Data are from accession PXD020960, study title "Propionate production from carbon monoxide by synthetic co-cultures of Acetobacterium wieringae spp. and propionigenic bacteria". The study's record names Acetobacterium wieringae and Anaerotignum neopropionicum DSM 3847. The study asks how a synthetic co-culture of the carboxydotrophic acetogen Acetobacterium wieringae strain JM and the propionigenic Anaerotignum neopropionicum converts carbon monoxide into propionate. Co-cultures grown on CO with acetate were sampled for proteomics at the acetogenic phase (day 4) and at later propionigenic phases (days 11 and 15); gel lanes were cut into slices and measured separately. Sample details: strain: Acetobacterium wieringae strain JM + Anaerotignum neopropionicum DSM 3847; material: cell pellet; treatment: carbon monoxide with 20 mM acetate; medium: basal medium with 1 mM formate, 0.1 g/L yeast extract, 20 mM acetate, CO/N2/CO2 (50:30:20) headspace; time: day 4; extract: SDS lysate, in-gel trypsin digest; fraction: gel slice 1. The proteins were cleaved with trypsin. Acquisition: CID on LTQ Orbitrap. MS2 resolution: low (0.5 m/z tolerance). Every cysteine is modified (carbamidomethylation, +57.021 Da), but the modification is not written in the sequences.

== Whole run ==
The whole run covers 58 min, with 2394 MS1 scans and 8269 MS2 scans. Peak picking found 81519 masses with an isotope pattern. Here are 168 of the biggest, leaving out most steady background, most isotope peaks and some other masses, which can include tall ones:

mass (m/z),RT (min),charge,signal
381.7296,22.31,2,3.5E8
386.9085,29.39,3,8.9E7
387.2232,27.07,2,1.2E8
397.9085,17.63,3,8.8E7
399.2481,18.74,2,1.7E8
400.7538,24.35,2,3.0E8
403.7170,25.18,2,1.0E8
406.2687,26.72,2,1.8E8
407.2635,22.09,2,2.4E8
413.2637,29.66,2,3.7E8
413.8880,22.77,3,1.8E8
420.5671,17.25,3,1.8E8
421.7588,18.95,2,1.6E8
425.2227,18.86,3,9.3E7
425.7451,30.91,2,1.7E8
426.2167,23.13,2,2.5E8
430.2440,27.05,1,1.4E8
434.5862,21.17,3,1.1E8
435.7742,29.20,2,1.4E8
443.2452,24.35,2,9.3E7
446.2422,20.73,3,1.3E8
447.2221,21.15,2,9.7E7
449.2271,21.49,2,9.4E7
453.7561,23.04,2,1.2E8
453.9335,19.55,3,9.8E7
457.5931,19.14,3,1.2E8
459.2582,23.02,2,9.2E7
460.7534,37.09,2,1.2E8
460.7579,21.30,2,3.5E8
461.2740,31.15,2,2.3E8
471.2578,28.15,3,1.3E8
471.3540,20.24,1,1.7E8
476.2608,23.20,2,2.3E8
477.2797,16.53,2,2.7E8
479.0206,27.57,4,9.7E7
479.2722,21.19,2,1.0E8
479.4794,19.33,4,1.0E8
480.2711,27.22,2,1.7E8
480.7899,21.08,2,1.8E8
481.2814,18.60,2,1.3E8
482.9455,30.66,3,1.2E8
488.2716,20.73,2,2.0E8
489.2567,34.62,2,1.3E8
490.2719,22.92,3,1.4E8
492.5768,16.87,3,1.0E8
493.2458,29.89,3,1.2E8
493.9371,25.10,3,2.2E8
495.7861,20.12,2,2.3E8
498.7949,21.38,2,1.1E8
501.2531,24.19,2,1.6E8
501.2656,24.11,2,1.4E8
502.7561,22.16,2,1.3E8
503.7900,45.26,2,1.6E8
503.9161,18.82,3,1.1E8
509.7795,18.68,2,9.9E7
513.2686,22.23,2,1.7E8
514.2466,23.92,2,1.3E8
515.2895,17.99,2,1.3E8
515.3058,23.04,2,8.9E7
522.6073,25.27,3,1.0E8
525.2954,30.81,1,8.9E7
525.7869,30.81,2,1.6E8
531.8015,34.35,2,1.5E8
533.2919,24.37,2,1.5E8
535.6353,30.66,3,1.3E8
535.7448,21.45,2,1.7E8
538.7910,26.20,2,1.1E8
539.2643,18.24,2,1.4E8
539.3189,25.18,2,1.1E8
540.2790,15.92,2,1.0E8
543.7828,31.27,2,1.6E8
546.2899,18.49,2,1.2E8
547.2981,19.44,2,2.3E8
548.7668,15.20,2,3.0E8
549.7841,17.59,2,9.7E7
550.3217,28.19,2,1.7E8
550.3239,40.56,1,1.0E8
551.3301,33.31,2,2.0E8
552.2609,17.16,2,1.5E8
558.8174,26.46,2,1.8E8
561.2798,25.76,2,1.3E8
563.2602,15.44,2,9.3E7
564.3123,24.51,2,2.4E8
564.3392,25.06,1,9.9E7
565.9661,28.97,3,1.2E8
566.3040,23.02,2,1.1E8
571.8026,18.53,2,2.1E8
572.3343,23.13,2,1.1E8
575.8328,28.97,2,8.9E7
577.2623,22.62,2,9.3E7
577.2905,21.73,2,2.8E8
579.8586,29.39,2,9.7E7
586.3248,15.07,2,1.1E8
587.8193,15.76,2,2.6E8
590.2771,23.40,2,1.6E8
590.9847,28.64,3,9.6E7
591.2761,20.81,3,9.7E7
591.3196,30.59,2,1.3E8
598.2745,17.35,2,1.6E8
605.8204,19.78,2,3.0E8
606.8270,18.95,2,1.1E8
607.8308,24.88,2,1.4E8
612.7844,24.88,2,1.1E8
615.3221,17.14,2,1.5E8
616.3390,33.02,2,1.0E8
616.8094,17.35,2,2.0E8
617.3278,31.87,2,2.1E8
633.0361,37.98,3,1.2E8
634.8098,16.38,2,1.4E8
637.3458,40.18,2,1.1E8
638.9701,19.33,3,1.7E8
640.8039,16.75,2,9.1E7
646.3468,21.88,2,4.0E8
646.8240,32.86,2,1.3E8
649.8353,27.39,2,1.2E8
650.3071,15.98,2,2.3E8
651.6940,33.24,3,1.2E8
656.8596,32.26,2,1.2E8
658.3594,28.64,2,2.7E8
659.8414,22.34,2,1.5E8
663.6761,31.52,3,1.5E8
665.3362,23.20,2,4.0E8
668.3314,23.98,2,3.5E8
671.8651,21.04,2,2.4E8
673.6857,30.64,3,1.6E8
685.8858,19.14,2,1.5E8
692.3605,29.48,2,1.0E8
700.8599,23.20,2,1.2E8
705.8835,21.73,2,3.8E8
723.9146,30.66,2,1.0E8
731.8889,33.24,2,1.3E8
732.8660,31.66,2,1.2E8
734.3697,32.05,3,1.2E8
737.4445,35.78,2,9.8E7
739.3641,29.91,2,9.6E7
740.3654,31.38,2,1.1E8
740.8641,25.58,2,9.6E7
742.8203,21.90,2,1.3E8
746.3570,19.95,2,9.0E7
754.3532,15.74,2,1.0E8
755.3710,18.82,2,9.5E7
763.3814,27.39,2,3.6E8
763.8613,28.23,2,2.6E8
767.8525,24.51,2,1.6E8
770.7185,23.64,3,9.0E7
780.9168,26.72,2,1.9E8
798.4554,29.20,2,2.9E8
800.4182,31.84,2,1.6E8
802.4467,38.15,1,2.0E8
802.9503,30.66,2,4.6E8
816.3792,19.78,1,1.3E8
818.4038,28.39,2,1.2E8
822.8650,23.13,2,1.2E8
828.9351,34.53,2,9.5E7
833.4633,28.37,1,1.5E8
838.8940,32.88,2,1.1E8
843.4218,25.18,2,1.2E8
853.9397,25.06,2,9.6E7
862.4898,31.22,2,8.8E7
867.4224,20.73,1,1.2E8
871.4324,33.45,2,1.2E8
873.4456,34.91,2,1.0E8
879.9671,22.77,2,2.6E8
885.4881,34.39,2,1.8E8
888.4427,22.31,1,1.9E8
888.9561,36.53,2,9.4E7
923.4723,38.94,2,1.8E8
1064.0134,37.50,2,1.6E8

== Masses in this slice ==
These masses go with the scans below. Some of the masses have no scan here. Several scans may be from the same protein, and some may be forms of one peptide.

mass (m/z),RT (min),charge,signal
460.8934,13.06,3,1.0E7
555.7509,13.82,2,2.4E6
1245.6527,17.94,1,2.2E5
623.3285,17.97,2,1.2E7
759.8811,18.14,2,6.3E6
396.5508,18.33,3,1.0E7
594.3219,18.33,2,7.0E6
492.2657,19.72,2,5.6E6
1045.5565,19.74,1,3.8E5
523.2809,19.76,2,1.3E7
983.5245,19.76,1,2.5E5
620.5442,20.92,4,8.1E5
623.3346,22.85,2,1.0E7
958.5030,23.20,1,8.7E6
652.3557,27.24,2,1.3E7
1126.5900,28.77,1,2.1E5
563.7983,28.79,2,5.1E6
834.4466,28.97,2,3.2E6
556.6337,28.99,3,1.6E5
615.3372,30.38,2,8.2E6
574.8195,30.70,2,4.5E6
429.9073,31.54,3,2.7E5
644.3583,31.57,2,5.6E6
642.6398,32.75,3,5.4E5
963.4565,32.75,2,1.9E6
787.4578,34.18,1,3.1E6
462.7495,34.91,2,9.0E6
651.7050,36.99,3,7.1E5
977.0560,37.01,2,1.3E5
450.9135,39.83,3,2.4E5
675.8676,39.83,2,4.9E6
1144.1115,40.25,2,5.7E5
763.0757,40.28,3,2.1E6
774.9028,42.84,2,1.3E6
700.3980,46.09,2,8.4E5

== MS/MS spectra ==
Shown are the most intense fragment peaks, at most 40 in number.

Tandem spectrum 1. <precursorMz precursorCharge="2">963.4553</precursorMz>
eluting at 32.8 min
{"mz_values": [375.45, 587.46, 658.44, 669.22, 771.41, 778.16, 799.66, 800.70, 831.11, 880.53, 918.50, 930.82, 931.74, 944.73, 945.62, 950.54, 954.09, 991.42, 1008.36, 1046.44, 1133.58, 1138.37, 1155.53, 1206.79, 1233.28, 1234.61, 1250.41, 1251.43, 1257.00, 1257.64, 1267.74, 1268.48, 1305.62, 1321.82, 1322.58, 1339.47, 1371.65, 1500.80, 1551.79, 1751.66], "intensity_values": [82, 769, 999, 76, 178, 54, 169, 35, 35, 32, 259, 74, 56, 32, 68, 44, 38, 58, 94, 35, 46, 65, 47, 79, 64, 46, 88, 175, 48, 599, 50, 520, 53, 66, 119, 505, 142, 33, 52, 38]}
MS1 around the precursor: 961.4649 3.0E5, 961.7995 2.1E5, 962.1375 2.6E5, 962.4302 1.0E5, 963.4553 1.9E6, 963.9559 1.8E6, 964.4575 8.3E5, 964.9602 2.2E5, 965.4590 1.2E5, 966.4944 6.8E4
Sequence: FYDENPNQFIAPDSIR [very high, 99%]
Peak identities: 587.46 [y5] | 658.44 [y6] | 771.41 [y7] | 918.50 [y8] | 1046.44 [y9] | 1257.64 [y11] | 1371.65 [y12] | 1500.80 [y13] | 669.22 [b5] | 1008.36 [b8] | 1155.53 [b9] | 1268.48 [b10] | 1339.47 [b11] | 1551.79 [b13] | 1751.66 [b15] | 799.66 [y14-H2O++] | 991.42 [b8-NH3] | 1138.37 [b9-NH3] | 1250.41 [b10-H2O] | 1251.43 [b10-NH3] | 1322.58 [b11-NH3]

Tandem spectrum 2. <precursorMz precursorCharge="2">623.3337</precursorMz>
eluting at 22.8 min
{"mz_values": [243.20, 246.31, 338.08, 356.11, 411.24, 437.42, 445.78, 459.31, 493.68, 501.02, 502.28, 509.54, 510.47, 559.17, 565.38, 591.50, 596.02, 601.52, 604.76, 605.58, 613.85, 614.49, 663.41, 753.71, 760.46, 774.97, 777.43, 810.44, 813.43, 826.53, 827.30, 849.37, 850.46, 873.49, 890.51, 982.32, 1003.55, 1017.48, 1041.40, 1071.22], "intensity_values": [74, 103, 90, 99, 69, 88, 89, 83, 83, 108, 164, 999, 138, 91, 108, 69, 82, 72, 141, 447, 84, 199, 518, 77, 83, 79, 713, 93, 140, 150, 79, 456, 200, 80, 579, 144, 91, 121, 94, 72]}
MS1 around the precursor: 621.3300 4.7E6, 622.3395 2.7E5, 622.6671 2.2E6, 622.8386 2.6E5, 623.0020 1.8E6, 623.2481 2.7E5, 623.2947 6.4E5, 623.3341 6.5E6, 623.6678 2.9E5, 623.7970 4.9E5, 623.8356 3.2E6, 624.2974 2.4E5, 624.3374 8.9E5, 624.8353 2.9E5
Sequence: ELILNGM(+15.99)NVAR [very high, 99%]
Peak identities: 246.31 [y2] | 459.31 [y4] | 663.41 [y6] | 777.43 [y7] | 890.51 [y8] | 445.78 [y8++] | 1003.55 [y9] | 502.28 [y9++] | 559.17 [y10++] | 243.20 [b2] | 760.46 [y7-NH3] | 565.38 [b5-H2O] | 873.49 [y8-NH3 or a8] | 614.49 [p-H2O++]

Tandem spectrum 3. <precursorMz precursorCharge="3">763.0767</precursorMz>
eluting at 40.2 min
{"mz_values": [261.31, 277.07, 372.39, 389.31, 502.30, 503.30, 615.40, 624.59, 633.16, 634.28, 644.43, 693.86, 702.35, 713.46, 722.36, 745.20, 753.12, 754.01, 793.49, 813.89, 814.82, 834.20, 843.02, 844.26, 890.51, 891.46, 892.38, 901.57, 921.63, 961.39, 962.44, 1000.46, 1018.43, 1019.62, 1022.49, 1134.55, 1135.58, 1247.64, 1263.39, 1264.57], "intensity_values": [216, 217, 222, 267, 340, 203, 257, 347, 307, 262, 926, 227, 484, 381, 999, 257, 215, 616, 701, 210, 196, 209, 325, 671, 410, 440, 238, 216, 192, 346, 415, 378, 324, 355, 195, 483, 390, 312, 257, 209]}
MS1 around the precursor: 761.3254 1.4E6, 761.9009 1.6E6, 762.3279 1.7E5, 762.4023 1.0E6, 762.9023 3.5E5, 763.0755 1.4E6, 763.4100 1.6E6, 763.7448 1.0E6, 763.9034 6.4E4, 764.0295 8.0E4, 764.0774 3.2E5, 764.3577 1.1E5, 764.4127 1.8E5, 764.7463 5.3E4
Sequence: FGDLAVVAAGVPLGVQGNTNM(+15.99)IK [high, 90%]
Peak identities: 261.31 [y4++] | 921.63 [y8] | 644.43 [y12++] | 693.86 [y13++] | 722.36 [y14++] | 843.02 [y17++] | 702.35 [b7] | 844.26 [b9] | 901.57 [b10] | 1000.46 [b11] | 389.31 [y3-H2O] | 793.49 [y7 or y16++]

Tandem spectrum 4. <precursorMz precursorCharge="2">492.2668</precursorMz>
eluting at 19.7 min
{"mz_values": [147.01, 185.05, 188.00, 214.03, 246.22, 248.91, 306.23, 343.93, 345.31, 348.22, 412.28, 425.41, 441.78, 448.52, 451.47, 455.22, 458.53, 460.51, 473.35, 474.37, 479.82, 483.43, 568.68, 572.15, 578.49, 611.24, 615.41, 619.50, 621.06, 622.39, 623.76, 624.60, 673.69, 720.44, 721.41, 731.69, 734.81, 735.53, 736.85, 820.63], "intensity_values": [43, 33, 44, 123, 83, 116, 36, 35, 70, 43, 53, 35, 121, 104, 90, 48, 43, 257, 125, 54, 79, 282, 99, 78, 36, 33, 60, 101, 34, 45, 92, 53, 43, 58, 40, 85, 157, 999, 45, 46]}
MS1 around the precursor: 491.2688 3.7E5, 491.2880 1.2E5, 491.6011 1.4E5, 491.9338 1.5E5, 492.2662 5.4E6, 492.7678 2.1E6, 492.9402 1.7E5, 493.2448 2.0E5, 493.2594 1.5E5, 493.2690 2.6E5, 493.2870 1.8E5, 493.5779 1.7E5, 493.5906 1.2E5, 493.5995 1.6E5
Sequence: TM(+15.99)YNIVVK [very high, 99%]
Peak identities: 147.01 [y1] | 246.22 [y2] | 345.31 [y3] | 458.53 [y4] | 735.53 [y6] | 441.78 [y7++] | 248.91 [b2] | 412.28 [b3] | 622.39 [b5-NH3] | 720.44 [b6-H2O] | 483.43 [p-H2O++]

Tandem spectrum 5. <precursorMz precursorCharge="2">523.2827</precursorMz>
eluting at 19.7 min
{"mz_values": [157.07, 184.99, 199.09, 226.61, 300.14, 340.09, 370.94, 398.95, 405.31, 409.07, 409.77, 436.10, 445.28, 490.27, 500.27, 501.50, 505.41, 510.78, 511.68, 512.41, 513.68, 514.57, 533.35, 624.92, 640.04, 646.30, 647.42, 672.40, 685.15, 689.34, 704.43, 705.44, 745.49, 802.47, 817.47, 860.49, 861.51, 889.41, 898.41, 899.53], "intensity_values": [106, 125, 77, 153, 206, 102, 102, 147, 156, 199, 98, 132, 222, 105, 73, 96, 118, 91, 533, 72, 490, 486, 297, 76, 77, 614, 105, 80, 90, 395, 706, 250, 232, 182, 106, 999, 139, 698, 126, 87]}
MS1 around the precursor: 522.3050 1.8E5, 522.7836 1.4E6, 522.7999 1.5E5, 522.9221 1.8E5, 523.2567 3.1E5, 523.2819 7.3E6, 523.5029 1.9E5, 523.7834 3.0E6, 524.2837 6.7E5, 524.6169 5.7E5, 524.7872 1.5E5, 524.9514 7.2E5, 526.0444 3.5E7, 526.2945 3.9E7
Sequence: ALDVIQEEK as its M+1 isotope [very high, 99%]
Peak identities: 405.31 [y3] | 533.35 [y4] | 646.30 [y5] | 745.49 [y6] | 860.49 [y7] | 184.99 [b2] | 300.14 [b3] | 512.41 [b5] | 898.41 [b8] | 157.07 [a2] | 513.68 [p-H2O++] | 647.42 [y5 13C] | 861.51 [y7 13C] | 899.53 [b8 13C]

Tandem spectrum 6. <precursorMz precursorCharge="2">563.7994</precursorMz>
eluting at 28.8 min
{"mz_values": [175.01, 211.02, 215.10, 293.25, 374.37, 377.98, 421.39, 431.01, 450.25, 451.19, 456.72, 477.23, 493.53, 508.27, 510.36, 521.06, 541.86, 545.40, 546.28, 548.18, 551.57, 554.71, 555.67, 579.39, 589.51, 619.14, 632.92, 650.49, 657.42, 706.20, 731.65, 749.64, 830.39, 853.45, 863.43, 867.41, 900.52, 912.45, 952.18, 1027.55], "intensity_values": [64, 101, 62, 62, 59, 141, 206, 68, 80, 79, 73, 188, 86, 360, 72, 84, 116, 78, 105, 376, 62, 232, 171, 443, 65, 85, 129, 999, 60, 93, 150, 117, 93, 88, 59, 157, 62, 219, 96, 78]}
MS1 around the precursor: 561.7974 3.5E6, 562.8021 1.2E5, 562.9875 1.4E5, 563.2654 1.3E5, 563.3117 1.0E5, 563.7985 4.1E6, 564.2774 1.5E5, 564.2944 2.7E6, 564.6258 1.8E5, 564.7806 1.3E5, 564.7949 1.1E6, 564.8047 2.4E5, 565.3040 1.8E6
Sequence: VDYVAASFVR [very high, 99%]
Peak identities: 175.01 [y1] | 421.39 [y3] | 508.27 [y4] | 579.39 [y5] | 650.49 [y6] | 749.64 [y7] | 912.45 [y8] | 456.72 [y8++] | 1027.55 [y9] | 215.10 [b2] | 377.98 [b3] | 477.23 [b4] | 548.18 [b5] | 619.14 [b6] | 706.20 [b7] | 853.45 [b8] | 554.71 [p-H2O++]

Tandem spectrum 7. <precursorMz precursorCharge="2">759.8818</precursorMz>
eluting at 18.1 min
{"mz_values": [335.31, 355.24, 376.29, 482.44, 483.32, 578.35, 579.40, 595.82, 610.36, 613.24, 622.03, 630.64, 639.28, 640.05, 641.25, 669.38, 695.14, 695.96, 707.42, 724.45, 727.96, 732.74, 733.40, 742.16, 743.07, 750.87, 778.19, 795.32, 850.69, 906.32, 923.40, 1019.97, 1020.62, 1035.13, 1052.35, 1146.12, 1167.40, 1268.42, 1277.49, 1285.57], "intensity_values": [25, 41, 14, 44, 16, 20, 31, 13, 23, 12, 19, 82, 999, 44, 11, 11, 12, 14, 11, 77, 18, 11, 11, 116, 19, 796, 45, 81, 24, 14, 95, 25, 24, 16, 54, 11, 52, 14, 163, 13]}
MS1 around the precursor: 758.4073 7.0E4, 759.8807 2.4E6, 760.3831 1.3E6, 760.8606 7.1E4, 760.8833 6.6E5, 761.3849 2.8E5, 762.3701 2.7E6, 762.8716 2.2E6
Sequence: QLPQEQANQFTSK [very high, 99%]
Peak identities: 335.31 [y3] | 482.44 [y4] | 610.36 [y5] | 923.40 [y8] | 1052.35 [y9] | 1277.49 [y11] | 639.28 [y11++] | 630.64 [y11-H2O++] | 579.40 [b5-NH3] | 1020.62 [b9-NH3] | 1167.40 [b10-NH3] | 795.32 [y7 or b7] | 750.87 [p-H2O++] | 483.32 [y4 13C]

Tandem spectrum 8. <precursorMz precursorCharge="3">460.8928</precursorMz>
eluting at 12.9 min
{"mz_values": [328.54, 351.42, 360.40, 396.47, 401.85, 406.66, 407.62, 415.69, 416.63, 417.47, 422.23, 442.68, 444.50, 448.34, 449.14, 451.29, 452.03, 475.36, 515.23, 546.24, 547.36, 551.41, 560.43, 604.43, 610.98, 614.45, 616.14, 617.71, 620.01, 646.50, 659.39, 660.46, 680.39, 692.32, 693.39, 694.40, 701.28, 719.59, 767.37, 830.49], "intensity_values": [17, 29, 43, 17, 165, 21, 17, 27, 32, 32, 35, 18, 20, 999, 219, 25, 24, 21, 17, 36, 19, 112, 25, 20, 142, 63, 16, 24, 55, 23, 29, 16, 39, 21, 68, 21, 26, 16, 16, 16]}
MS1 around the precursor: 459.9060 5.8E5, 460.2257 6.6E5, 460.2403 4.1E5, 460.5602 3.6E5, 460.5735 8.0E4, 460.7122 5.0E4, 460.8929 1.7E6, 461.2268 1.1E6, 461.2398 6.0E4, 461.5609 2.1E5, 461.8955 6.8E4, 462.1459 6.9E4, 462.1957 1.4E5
Sequence: AAKVDESEEFQK [very high, 99%]
Peak identities: 422.23 [y3] | 551.41 [y4] | 680.39 [y5] | 448.34 [y7++] | 620.01 [y10++] | 614.45 [b6] | 701.28 [b7] | 351.42 [b7++] | 830.49 [b8] | 610.98 [y10-H2O++]

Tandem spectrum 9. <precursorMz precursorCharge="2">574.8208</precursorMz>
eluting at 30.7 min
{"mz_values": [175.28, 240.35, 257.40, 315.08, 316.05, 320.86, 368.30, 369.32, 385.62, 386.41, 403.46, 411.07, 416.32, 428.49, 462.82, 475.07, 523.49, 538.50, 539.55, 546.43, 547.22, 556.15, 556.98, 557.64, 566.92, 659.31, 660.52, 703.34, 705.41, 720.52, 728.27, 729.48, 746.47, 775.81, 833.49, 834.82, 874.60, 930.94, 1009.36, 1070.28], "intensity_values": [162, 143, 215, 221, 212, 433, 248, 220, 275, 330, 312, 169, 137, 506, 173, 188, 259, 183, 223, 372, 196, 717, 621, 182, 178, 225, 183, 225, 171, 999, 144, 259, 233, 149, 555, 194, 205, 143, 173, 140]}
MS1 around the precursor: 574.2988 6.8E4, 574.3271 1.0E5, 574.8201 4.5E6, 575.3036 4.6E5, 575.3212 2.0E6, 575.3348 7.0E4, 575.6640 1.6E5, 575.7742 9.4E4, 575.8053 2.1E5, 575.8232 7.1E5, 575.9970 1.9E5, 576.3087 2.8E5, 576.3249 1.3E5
Sequence: SDIIFGIQQK [moderate, 65%] / something else [very low, 35%]
Peak identities: 403.46 [y3] | 720.52 [y6] | 833.49 [y7] | 746.47 [b7] | 874.60 [b8] | 175.28 [a2]

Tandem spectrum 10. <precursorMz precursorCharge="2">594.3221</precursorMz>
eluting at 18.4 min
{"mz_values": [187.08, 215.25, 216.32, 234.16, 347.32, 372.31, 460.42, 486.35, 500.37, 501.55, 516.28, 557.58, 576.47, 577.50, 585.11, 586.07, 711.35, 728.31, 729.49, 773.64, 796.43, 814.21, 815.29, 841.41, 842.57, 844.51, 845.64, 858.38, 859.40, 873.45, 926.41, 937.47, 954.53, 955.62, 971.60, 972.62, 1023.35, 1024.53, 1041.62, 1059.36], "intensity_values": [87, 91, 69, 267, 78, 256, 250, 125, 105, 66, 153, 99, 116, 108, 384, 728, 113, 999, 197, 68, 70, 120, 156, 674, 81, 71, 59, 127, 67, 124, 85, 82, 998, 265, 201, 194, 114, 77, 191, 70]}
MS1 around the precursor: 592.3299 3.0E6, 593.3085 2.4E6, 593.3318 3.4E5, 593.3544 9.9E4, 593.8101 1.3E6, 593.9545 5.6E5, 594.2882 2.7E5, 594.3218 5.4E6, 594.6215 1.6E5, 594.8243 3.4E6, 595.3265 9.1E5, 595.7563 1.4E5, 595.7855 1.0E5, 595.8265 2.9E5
Sequence: NGGDRIDIISK [very high, 99%]
Peak identities: 234.16 [y2] | 347.32 [y3] | 460.42 [y4] | 844.51 [y7] | 728.31 [b7] | 841.41 [b8] | 954.53 [b9] | 1041.62 [b10] | 711.35 [b7-NH3] | 937.47 [b9-NH3] | 585.11 [p-H2O++] | 729.49 [b7 13C] | 842.57 [b8 13C] | 955.62 [b9 13C]

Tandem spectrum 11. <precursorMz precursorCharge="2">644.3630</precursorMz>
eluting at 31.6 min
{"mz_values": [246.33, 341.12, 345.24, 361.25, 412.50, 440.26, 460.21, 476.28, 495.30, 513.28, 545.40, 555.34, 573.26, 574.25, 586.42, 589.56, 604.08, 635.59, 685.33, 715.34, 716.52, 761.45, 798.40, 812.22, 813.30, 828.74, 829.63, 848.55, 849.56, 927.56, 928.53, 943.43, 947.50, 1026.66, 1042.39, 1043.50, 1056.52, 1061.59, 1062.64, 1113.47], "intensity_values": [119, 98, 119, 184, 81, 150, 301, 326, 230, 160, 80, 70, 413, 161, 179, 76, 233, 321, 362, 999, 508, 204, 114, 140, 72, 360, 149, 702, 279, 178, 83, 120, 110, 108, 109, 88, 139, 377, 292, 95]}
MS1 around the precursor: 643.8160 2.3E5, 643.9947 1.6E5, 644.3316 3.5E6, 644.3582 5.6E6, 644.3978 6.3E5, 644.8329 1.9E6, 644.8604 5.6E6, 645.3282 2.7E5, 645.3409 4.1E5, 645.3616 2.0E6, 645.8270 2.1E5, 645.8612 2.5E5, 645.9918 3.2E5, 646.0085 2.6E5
Sequence: ILNVSDGIMVAR [very high, 99%]
Peak identities: 246.33 [y2] | 345.24 [y3] | 476.28 [y4] | 589.56 [y5] | 761.45 [y7] | 848.55 [y8] | 947.50 [y9] | 1061.59 [y10] | 341.12 [b3] | 440.26 [b4] | 943.43 [b9] | 1113.47 [b11] | 635.59 [p-H2O++] | 849.56 [y8 13C] | 1062.64 [y10 13C]

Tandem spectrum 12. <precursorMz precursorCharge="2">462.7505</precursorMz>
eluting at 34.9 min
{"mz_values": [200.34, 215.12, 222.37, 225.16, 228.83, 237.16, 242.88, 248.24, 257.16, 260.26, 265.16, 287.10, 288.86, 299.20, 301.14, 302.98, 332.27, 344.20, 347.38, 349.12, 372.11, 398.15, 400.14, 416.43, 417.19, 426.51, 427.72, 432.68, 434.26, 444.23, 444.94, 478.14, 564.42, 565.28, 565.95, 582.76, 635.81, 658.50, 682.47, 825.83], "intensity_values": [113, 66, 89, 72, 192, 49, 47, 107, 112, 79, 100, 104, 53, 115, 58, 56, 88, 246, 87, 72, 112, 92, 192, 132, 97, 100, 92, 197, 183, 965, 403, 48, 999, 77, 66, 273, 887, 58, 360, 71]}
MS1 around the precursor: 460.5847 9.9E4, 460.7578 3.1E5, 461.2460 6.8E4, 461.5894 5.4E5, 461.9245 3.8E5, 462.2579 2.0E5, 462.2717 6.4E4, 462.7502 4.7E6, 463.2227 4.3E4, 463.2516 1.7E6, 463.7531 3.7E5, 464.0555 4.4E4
Sequence: unidentified

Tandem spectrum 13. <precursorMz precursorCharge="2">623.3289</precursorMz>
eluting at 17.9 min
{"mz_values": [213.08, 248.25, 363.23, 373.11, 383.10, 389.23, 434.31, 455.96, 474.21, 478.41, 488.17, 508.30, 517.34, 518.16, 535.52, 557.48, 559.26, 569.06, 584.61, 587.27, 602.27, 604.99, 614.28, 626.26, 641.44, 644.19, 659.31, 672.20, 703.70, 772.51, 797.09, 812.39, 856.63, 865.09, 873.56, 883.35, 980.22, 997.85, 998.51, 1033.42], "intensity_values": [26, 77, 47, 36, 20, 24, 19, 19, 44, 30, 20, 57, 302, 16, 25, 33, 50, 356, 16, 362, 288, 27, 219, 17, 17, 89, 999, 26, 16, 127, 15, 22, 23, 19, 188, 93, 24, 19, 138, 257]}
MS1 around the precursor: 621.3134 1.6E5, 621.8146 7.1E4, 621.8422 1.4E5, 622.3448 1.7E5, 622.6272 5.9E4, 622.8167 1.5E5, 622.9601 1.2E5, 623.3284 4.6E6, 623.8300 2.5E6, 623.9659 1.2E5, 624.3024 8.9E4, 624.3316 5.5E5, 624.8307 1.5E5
Sequence: IVCTLGPAADTK [very high, 99%]
Peak identities: 248.25 [y2] | 363.23 [y3] | 602.27 [y6] | 659.31 [y7] | 772.51 [y8] | 873.56 [y9] | 1033.42 [y10] | 517.34 [y10++] | 213.08 [b2] | 373.11 [b3] | 474.21 [b4] | 587.27 [b5] | 644.19 [b6] | 812.39 [b8] | 883.35 [b9] | 998.51 [b10] | 488.17 [y5-NH3] | 508.30 [y10-H2O++] | 626.26 [b6-H2O] | 559.26 [a5] | 614.28 [p-H2O++]

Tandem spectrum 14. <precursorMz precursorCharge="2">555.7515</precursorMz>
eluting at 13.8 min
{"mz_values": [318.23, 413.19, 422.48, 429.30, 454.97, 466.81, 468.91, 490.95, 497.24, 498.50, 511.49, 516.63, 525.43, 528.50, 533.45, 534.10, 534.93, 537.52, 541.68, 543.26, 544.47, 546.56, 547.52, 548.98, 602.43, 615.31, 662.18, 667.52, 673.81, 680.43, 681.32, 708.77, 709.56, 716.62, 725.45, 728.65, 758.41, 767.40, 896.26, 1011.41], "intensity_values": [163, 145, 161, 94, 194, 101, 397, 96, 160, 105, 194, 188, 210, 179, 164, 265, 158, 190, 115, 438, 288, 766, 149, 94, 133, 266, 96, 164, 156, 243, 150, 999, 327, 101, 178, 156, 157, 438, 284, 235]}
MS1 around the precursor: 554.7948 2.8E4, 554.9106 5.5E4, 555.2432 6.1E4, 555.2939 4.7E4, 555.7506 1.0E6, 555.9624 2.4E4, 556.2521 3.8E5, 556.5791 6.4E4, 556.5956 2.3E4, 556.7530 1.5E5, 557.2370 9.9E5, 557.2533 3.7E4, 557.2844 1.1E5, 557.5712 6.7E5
Sequence: VDESEEFQK [very high, 99%]
Peak identities: 422.48 [y3] | 680.43 [y5] | 767.40 [y6] | 896.26 [y7] | 1011.41 [y8] | 413.19 [b4-H2O] | 546.56 [p-H2O++]

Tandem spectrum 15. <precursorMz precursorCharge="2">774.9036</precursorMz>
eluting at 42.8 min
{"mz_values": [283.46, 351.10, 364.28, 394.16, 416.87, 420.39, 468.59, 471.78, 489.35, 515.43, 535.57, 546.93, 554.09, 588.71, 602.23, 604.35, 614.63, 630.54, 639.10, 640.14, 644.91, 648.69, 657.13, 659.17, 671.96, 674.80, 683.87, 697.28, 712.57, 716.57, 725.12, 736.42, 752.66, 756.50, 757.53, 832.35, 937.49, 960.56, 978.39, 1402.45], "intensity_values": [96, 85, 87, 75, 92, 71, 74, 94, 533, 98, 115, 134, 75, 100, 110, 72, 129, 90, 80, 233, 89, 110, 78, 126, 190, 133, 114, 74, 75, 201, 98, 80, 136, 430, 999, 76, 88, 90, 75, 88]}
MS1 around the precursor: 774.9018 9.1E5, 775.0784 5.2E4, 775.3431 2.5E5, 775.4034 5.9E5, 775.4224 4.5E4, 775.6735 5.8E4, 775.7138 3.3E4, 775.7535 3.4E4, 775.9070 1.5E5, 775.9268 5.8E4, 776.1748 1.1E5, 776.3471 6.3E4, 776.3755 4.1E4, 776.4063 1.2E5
Sequence: no confident match

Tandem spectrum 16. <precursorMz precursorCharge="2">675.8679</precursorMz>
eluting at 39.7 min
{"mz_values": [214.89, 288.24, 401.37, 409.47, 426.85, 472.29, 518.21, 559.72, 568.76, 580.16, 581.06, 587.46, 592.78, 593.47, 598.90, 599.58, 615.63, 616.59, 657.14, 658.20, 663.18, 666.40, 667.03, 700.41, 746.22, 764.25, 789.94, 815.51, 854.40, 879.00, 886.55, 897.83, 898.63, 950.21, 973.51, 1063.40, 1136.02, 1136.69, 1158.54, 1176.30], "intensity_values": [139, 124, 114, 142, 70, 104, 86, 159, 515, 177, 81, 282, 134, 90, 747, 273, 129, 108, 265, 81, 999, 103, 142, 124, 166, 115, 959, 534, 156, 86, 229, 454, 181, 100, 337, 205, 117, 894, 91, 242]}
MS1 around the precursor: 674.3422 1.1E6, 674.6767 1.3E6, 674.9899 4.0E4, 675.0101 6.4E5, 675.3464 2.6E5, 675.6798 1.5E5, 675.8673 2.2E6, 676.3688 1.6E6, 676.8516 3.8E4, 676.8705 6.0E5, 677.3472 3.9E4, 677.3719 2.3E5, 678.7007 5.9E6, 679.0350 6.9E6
Sequence: TIYSADLDALIR [very high, 99%]
Peak identities: 288.24 [y2] | 401.37 [y3] | 472.29 [y4] | 587.46 [y5] | 700.41 [y6] | 815.51 [y7] | 886.55 [y8] | 973.51 [y9] | 1136.69 [y10] | 568.76 [y10++] | 214.89 [b2] | 764.25 [b7] | 950.21 [b9] | 1063.40 [b10] | 518.21 [b5-H2O] | 746.22 [b7-H2O] | 1158.54 [b11-H2O] | 667.03 [p-H2O++]

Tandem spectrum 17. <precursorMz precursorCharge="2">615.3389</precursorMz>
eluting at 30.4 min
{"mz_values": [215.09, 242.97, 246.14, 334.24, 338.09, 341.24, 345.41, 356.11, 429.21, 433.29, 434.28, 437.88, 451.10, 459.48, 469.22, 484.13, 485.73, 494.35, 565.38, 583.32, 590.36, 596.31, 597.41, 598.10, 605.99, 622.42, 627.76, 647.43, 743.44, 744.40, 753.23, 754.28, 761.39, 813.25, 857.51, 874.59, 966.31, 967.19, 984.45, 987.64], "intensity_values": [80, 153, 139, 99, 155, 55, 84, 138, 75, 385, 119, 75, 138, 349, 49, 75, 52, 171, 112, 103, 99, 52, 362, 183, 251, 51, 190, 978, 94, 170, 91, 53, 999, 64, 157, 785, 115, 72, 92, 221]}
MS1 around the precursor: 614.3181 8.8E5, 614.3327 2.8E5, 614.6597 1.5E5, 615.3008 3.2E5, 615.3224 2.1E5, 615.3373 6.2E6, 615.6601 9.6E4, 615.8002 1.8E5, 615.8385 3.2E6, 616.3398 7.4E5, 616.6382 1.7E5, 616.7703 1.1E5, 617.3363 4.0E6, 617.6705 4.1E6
Against scan 2, the neutral mass is about 15.99 Da lighter. Recurring here: scan 2's b2, y2 and y4. Shifted by that mass, divided by the ion's charge: scan 2's y6 to 647.43, y7 to 761.39, y8 to 874.59, y8++ to 437.88, y9 to 987.64.
Sequence: ELILNGMNVAR [very high, 99%]
Peak identities: 246.14 [y2] | 345.41 [y3] | 459.48 [y4] | 590.36 [y5] | 647.43 [y6] | 761.39 [y7] | 874.59 [y8] | 437.88 [y8++] | 987.64 [y9] | 494.35 [y9++] | 242.97 [b2] | 356.11 [b3] | 469.22 [b4] | 583.32 [b5] | 984.45 [b9] | 744.40 [y7-NH3] | 338.09 [b3-H2O] | 565.38 [b5-H2O] | 622.42 [b6-H2O] | 215.09 [a2] | 743.44 [a7 or y7-H2O] | 857.51 [y8-NH3 or a8]

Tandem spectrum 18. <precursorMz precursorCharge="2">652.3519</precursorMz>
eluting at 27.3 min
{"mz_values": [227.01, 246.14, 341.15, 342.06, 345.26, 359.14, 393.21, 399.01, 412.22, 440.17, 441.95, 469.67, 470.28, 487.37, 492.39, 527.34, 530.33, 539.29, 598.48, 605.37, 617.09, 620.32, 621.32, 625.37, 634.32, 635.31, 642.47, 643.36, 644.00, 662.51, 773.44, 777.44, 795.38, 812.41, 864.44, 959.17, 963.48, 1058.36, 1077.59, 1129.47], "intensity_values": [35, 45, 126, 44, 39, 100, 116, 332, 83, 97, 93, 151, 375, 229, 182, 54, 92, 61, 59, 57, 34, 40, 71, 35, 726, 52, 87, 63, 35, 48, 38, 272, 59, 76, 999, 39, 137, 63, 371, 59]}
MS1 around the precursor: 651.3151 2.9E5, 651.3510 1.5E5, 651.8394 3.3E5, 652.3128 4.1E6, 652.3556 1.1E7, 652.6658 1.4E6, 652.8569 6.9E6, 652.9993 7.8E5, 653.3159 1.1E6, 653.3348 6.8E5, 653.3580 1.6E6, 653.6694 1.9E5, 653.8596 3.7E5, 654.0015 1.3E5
Relative to scan 11, this peptide measures about 15.98 Da heavier. Recurring here: scan 11's b3, b4, y2 and y3. Shifted by that mass: that scan's b11 to 1129.47, y4 to 492.39, y5 to 605.37, y7 to 777.44, y8 to 864.44.
Sequence: ILNVSDGIM(+15.99)VAR [high, 90%]
Peak identities: 246.14 [y2] | 345.26 [y3] | 492.39 [y4] | 605.37 [y5] | 662.51 [y6] | 777.44 [y7] | 864.44 [y8] | 963.48 [y9] | 1077.59 [y10] | 539.29 [y10++] | 227.01 [b2] | 341.15 [b3] | 440.17 [b4] | 527.34 [b5] | 642.47 [b6] | 812.41 [b8] | 1058.36 [b10] | 1129.47 [b11] | 530.33 [y10-H2O++] | 625.37 [b6-NH3] | 795.38 [b8-NH3] | 412.22 [a4]

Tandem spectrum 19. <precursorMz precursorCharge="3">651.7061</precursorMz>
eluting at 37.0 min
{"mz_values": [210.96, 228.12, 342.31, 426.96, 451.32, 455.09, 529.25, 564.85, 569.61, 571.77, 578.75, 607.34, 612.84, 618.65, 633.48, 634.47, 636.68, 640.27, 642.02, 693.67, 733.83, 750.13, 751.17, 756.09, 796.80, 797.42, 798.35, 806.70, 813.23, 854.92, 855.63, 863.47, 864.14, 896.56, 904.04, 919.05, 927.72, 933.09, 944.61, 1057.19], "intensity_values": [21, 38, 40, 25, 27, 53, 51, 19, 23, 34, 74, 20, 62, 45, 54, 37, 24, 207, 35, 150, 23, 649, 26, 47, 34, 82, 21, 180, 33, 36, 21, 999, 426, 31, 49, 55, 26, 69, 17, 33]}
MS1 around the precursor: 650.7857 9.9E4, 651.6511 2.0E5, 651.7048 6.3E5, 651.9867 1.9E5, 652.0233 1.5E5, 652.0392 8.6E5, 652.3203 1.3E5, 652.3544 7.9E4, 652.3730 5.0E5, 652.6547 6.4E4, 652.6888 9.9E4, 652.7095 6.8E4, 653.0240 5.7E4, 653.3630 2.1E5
Sequence: VQNIINELQGEKIDVIK [very high, 99%]
Peak identities: 451.32 [y8++] | 571.77 [y10++] | 693.67 [y12++] | 750.13 [y13++] | 806.70 [y14++] | 863.47 [y15++] | 927.72 [y16++] | 228.12 [b2] | 455.09 [b4] | 904.04 [b16++] | 797.42 [y14-H2O++]

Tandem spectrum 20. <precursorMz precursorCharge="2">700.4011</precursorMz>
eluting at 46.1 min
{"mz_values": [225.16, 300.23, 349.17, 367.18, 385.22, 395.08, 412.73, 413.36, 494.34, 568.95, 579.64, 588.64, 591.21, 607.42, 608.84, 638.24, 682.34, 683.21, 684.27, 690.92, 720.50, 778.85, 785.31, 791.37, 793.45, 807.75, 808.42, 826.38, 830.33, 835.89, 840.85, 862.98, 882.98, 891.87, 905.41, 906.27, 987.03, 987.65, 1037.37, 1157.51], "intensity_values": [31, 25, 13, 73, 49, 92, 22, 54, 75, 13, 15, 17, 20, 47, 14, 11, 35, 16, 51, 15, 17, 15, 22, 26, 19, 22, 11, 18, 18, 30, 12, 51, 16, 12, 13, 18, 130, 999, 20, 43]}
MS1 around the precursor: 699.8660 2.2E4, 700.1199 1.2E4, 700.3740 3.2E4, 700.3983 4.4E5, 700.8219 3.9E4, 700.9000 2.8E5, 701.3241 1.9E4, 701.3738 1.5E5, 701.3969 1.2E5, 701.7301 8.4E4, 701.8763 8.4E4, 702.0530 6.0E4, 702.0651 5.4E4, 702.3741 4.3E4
Sequence: ELGIPVAIMLDTK [very high, 99%]
Peak identities: 607.42 [y5] | 791.37 [y7] | 987.65 [y9] | 494.34 [y9++] | 1157.51 [y11] | 300.23 [b3] | 413.36 [b4] | 225.16 [b2-H2O] | 395.08 [b4-H2O] | 385.22 [a4]

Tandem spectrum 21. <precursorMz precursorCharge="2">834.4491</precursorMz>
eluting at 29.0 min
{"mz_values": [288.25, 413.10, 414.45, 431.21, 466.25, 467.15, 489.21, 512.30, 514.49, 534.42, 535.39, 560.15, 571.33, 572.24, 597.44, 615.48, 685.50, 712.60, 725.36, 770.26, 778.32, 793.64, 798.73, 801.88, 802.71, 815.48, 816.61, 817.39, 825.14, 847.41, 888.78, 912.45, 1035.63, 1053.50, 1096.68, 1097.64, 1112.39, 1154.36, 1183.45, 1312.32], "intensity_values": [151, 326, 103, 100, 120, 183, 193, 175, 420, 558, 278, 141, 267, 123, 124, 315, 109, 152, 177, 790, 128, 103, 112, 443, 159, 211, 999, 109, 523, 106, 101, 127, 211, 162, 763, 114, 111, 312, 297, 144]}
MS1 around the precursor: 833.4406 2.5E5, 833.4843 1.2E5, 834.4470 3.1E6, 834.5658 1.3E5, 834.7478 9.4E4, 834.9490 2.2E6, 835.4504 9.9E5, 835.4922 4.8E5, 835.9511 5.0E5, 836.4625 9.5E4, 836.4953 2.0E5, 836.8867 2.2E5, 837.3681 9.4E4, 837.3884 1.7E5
Sequence: LLEESPSPSLTPEIR [very high, 99%]
Peak identities: 288.25 [y2] | 514.49 [y4] | 615.48 [y5] | 815.48 [y7] | 912.45 [y8] | 1096.68 [y10] | 1183.45 [y11] | 778.32 [y14++] | 1053.50 [b10] | 1154.36 [b11] | 597.44 [y5-H2O] | 712.60 [y13-H2O++] | 467.15 [b4-H2O] | 1035.63 [b10-H2O] | 825.14 [p-H2O++] | 1097.64 [y10 13C]

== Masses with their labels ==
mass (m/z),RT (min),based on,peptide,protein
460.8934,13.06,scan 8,AAKVDESEEFQK,Peptidylprolyl isomerase (A0ABY6HD82)
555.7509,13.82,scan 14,VDESEEFQK,Peptidylprolyl isomerase (A0ABY6HD82)
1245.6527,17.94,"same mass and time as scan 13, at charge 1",IVCTLGPAADTK,pyk
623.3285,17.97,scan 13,IVCTLGPAADTK,pyk
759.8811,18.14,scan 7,QLPQEQANQFTSK,Peptidylprolyl isomerase (A0ABY6HD82)
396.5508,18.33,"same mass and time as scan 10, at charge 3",NGGDRIDIISK,pyk
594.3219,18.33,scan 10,NGGDRIDIISK,pyk
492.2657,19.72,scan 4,TM(+15.99)YNIVVK,pyk
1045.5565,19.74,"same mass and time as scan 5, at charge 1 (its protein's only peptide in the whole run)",ALDVIQEEK as its M+1 isotope,nusA (rests on one peptide)
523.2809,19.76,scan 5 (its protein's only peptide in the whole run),ALDVIQEEK as its M+1 isotope,nusA (rests on one peptide)
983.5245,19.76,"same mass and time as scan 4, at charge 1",TM(+15.99)YNIVVK,pyk
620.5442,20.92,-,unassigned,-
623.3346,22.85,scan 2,ELILNGM(+15.99)NVAR,pyk
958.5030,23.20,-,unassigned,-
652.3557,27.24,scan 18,ILNVSDGIM(+15.99)VAR,pyk
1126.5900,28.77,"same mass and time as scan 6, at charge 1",VDYVAASFVR,pyk
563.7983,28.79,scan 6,VDYVAASFVR,pyk
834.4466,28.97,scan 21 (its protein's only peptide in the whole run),LLEESPSPSLTPEIR,accC (rests on one peptide)
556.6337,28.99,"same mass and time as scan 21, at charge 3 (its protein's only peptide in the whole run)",LLEESPSPSLTPEIR,accC (rests on one peptide)
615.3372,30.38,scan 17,ELILNGMNVAR,pyk
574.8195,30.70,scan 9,SDIIFGIQQK (uncertain),"pyk, if the peptide is right"
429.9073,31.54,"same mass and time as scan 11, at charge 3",ILNVSDGIMVAR,pyk
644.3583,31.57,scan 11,ILNVSDGIMVAR,pyk
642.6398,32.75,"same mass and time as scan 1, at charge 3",FYDENPNQFIAPDSIR,Peptidylprolyl isomerase (A0ABY6HD82)
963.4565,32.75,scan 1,FYDENPNQFIAPDSIR,Peptidylprolyl isomerase (A0ABY6HD82)
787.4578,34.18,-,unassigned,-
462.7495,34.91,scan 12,unassigned,-
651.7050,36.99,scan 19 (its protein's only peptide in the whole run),VQNIINELQGEKIDVIK,nusA (rests on one peptide)
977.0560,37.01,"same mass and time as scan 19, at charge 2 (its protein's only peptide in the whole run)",VQNIINELQGEKIDVIK,nusA (rests on one peptide)
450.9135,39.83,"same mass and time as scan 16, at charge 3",TIYSADLDALIR,Peptidylprolyl isomerase (A0ABY6HD82)
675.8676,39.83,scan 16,TIYSADLDALIR,Peptidylprolyl isomerase (A0ABY6HD82)
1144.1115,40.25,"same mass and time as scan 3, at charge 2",FGDLAVVAAGVPLGVQGNTNM(+15.99)IK,pyk
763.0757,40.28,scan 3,FGDLAVVAAGVPLGVQGNTNM(+15.99)IK,pyk
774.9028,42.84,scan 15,unassigned,-
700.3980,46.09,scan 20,ELGIPVAIMLDTK,pyk

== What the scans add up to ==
- Scans 1, 7, 8, 14 and 16: 5 peptides of Peptidylprolyl isomerase (LNN31_11690, A0ABY6HD82). These scans cover residues 13-37, 59-70 and 102-117 of its 252 residues.
- Scans 2, 3, 4, 6, 10, 11, 13, 17, 18 and 20: 8 peptides of Pyruvate kinase (pyk, A0A5D0WHD3). These scans cover residues 6-17, 22-32, 56-68, 184-193, 208-218, 231-242, 325-332 and 443-465 of its 580 residues. Scan 9 may belong here too.
- Scans 5 and 19: 2 peptides of Transcription termination/antitermination protein NusA (nusA, A0A1F2PE08). These scans cover residues 8-16 and 258-274 of its 397 residues.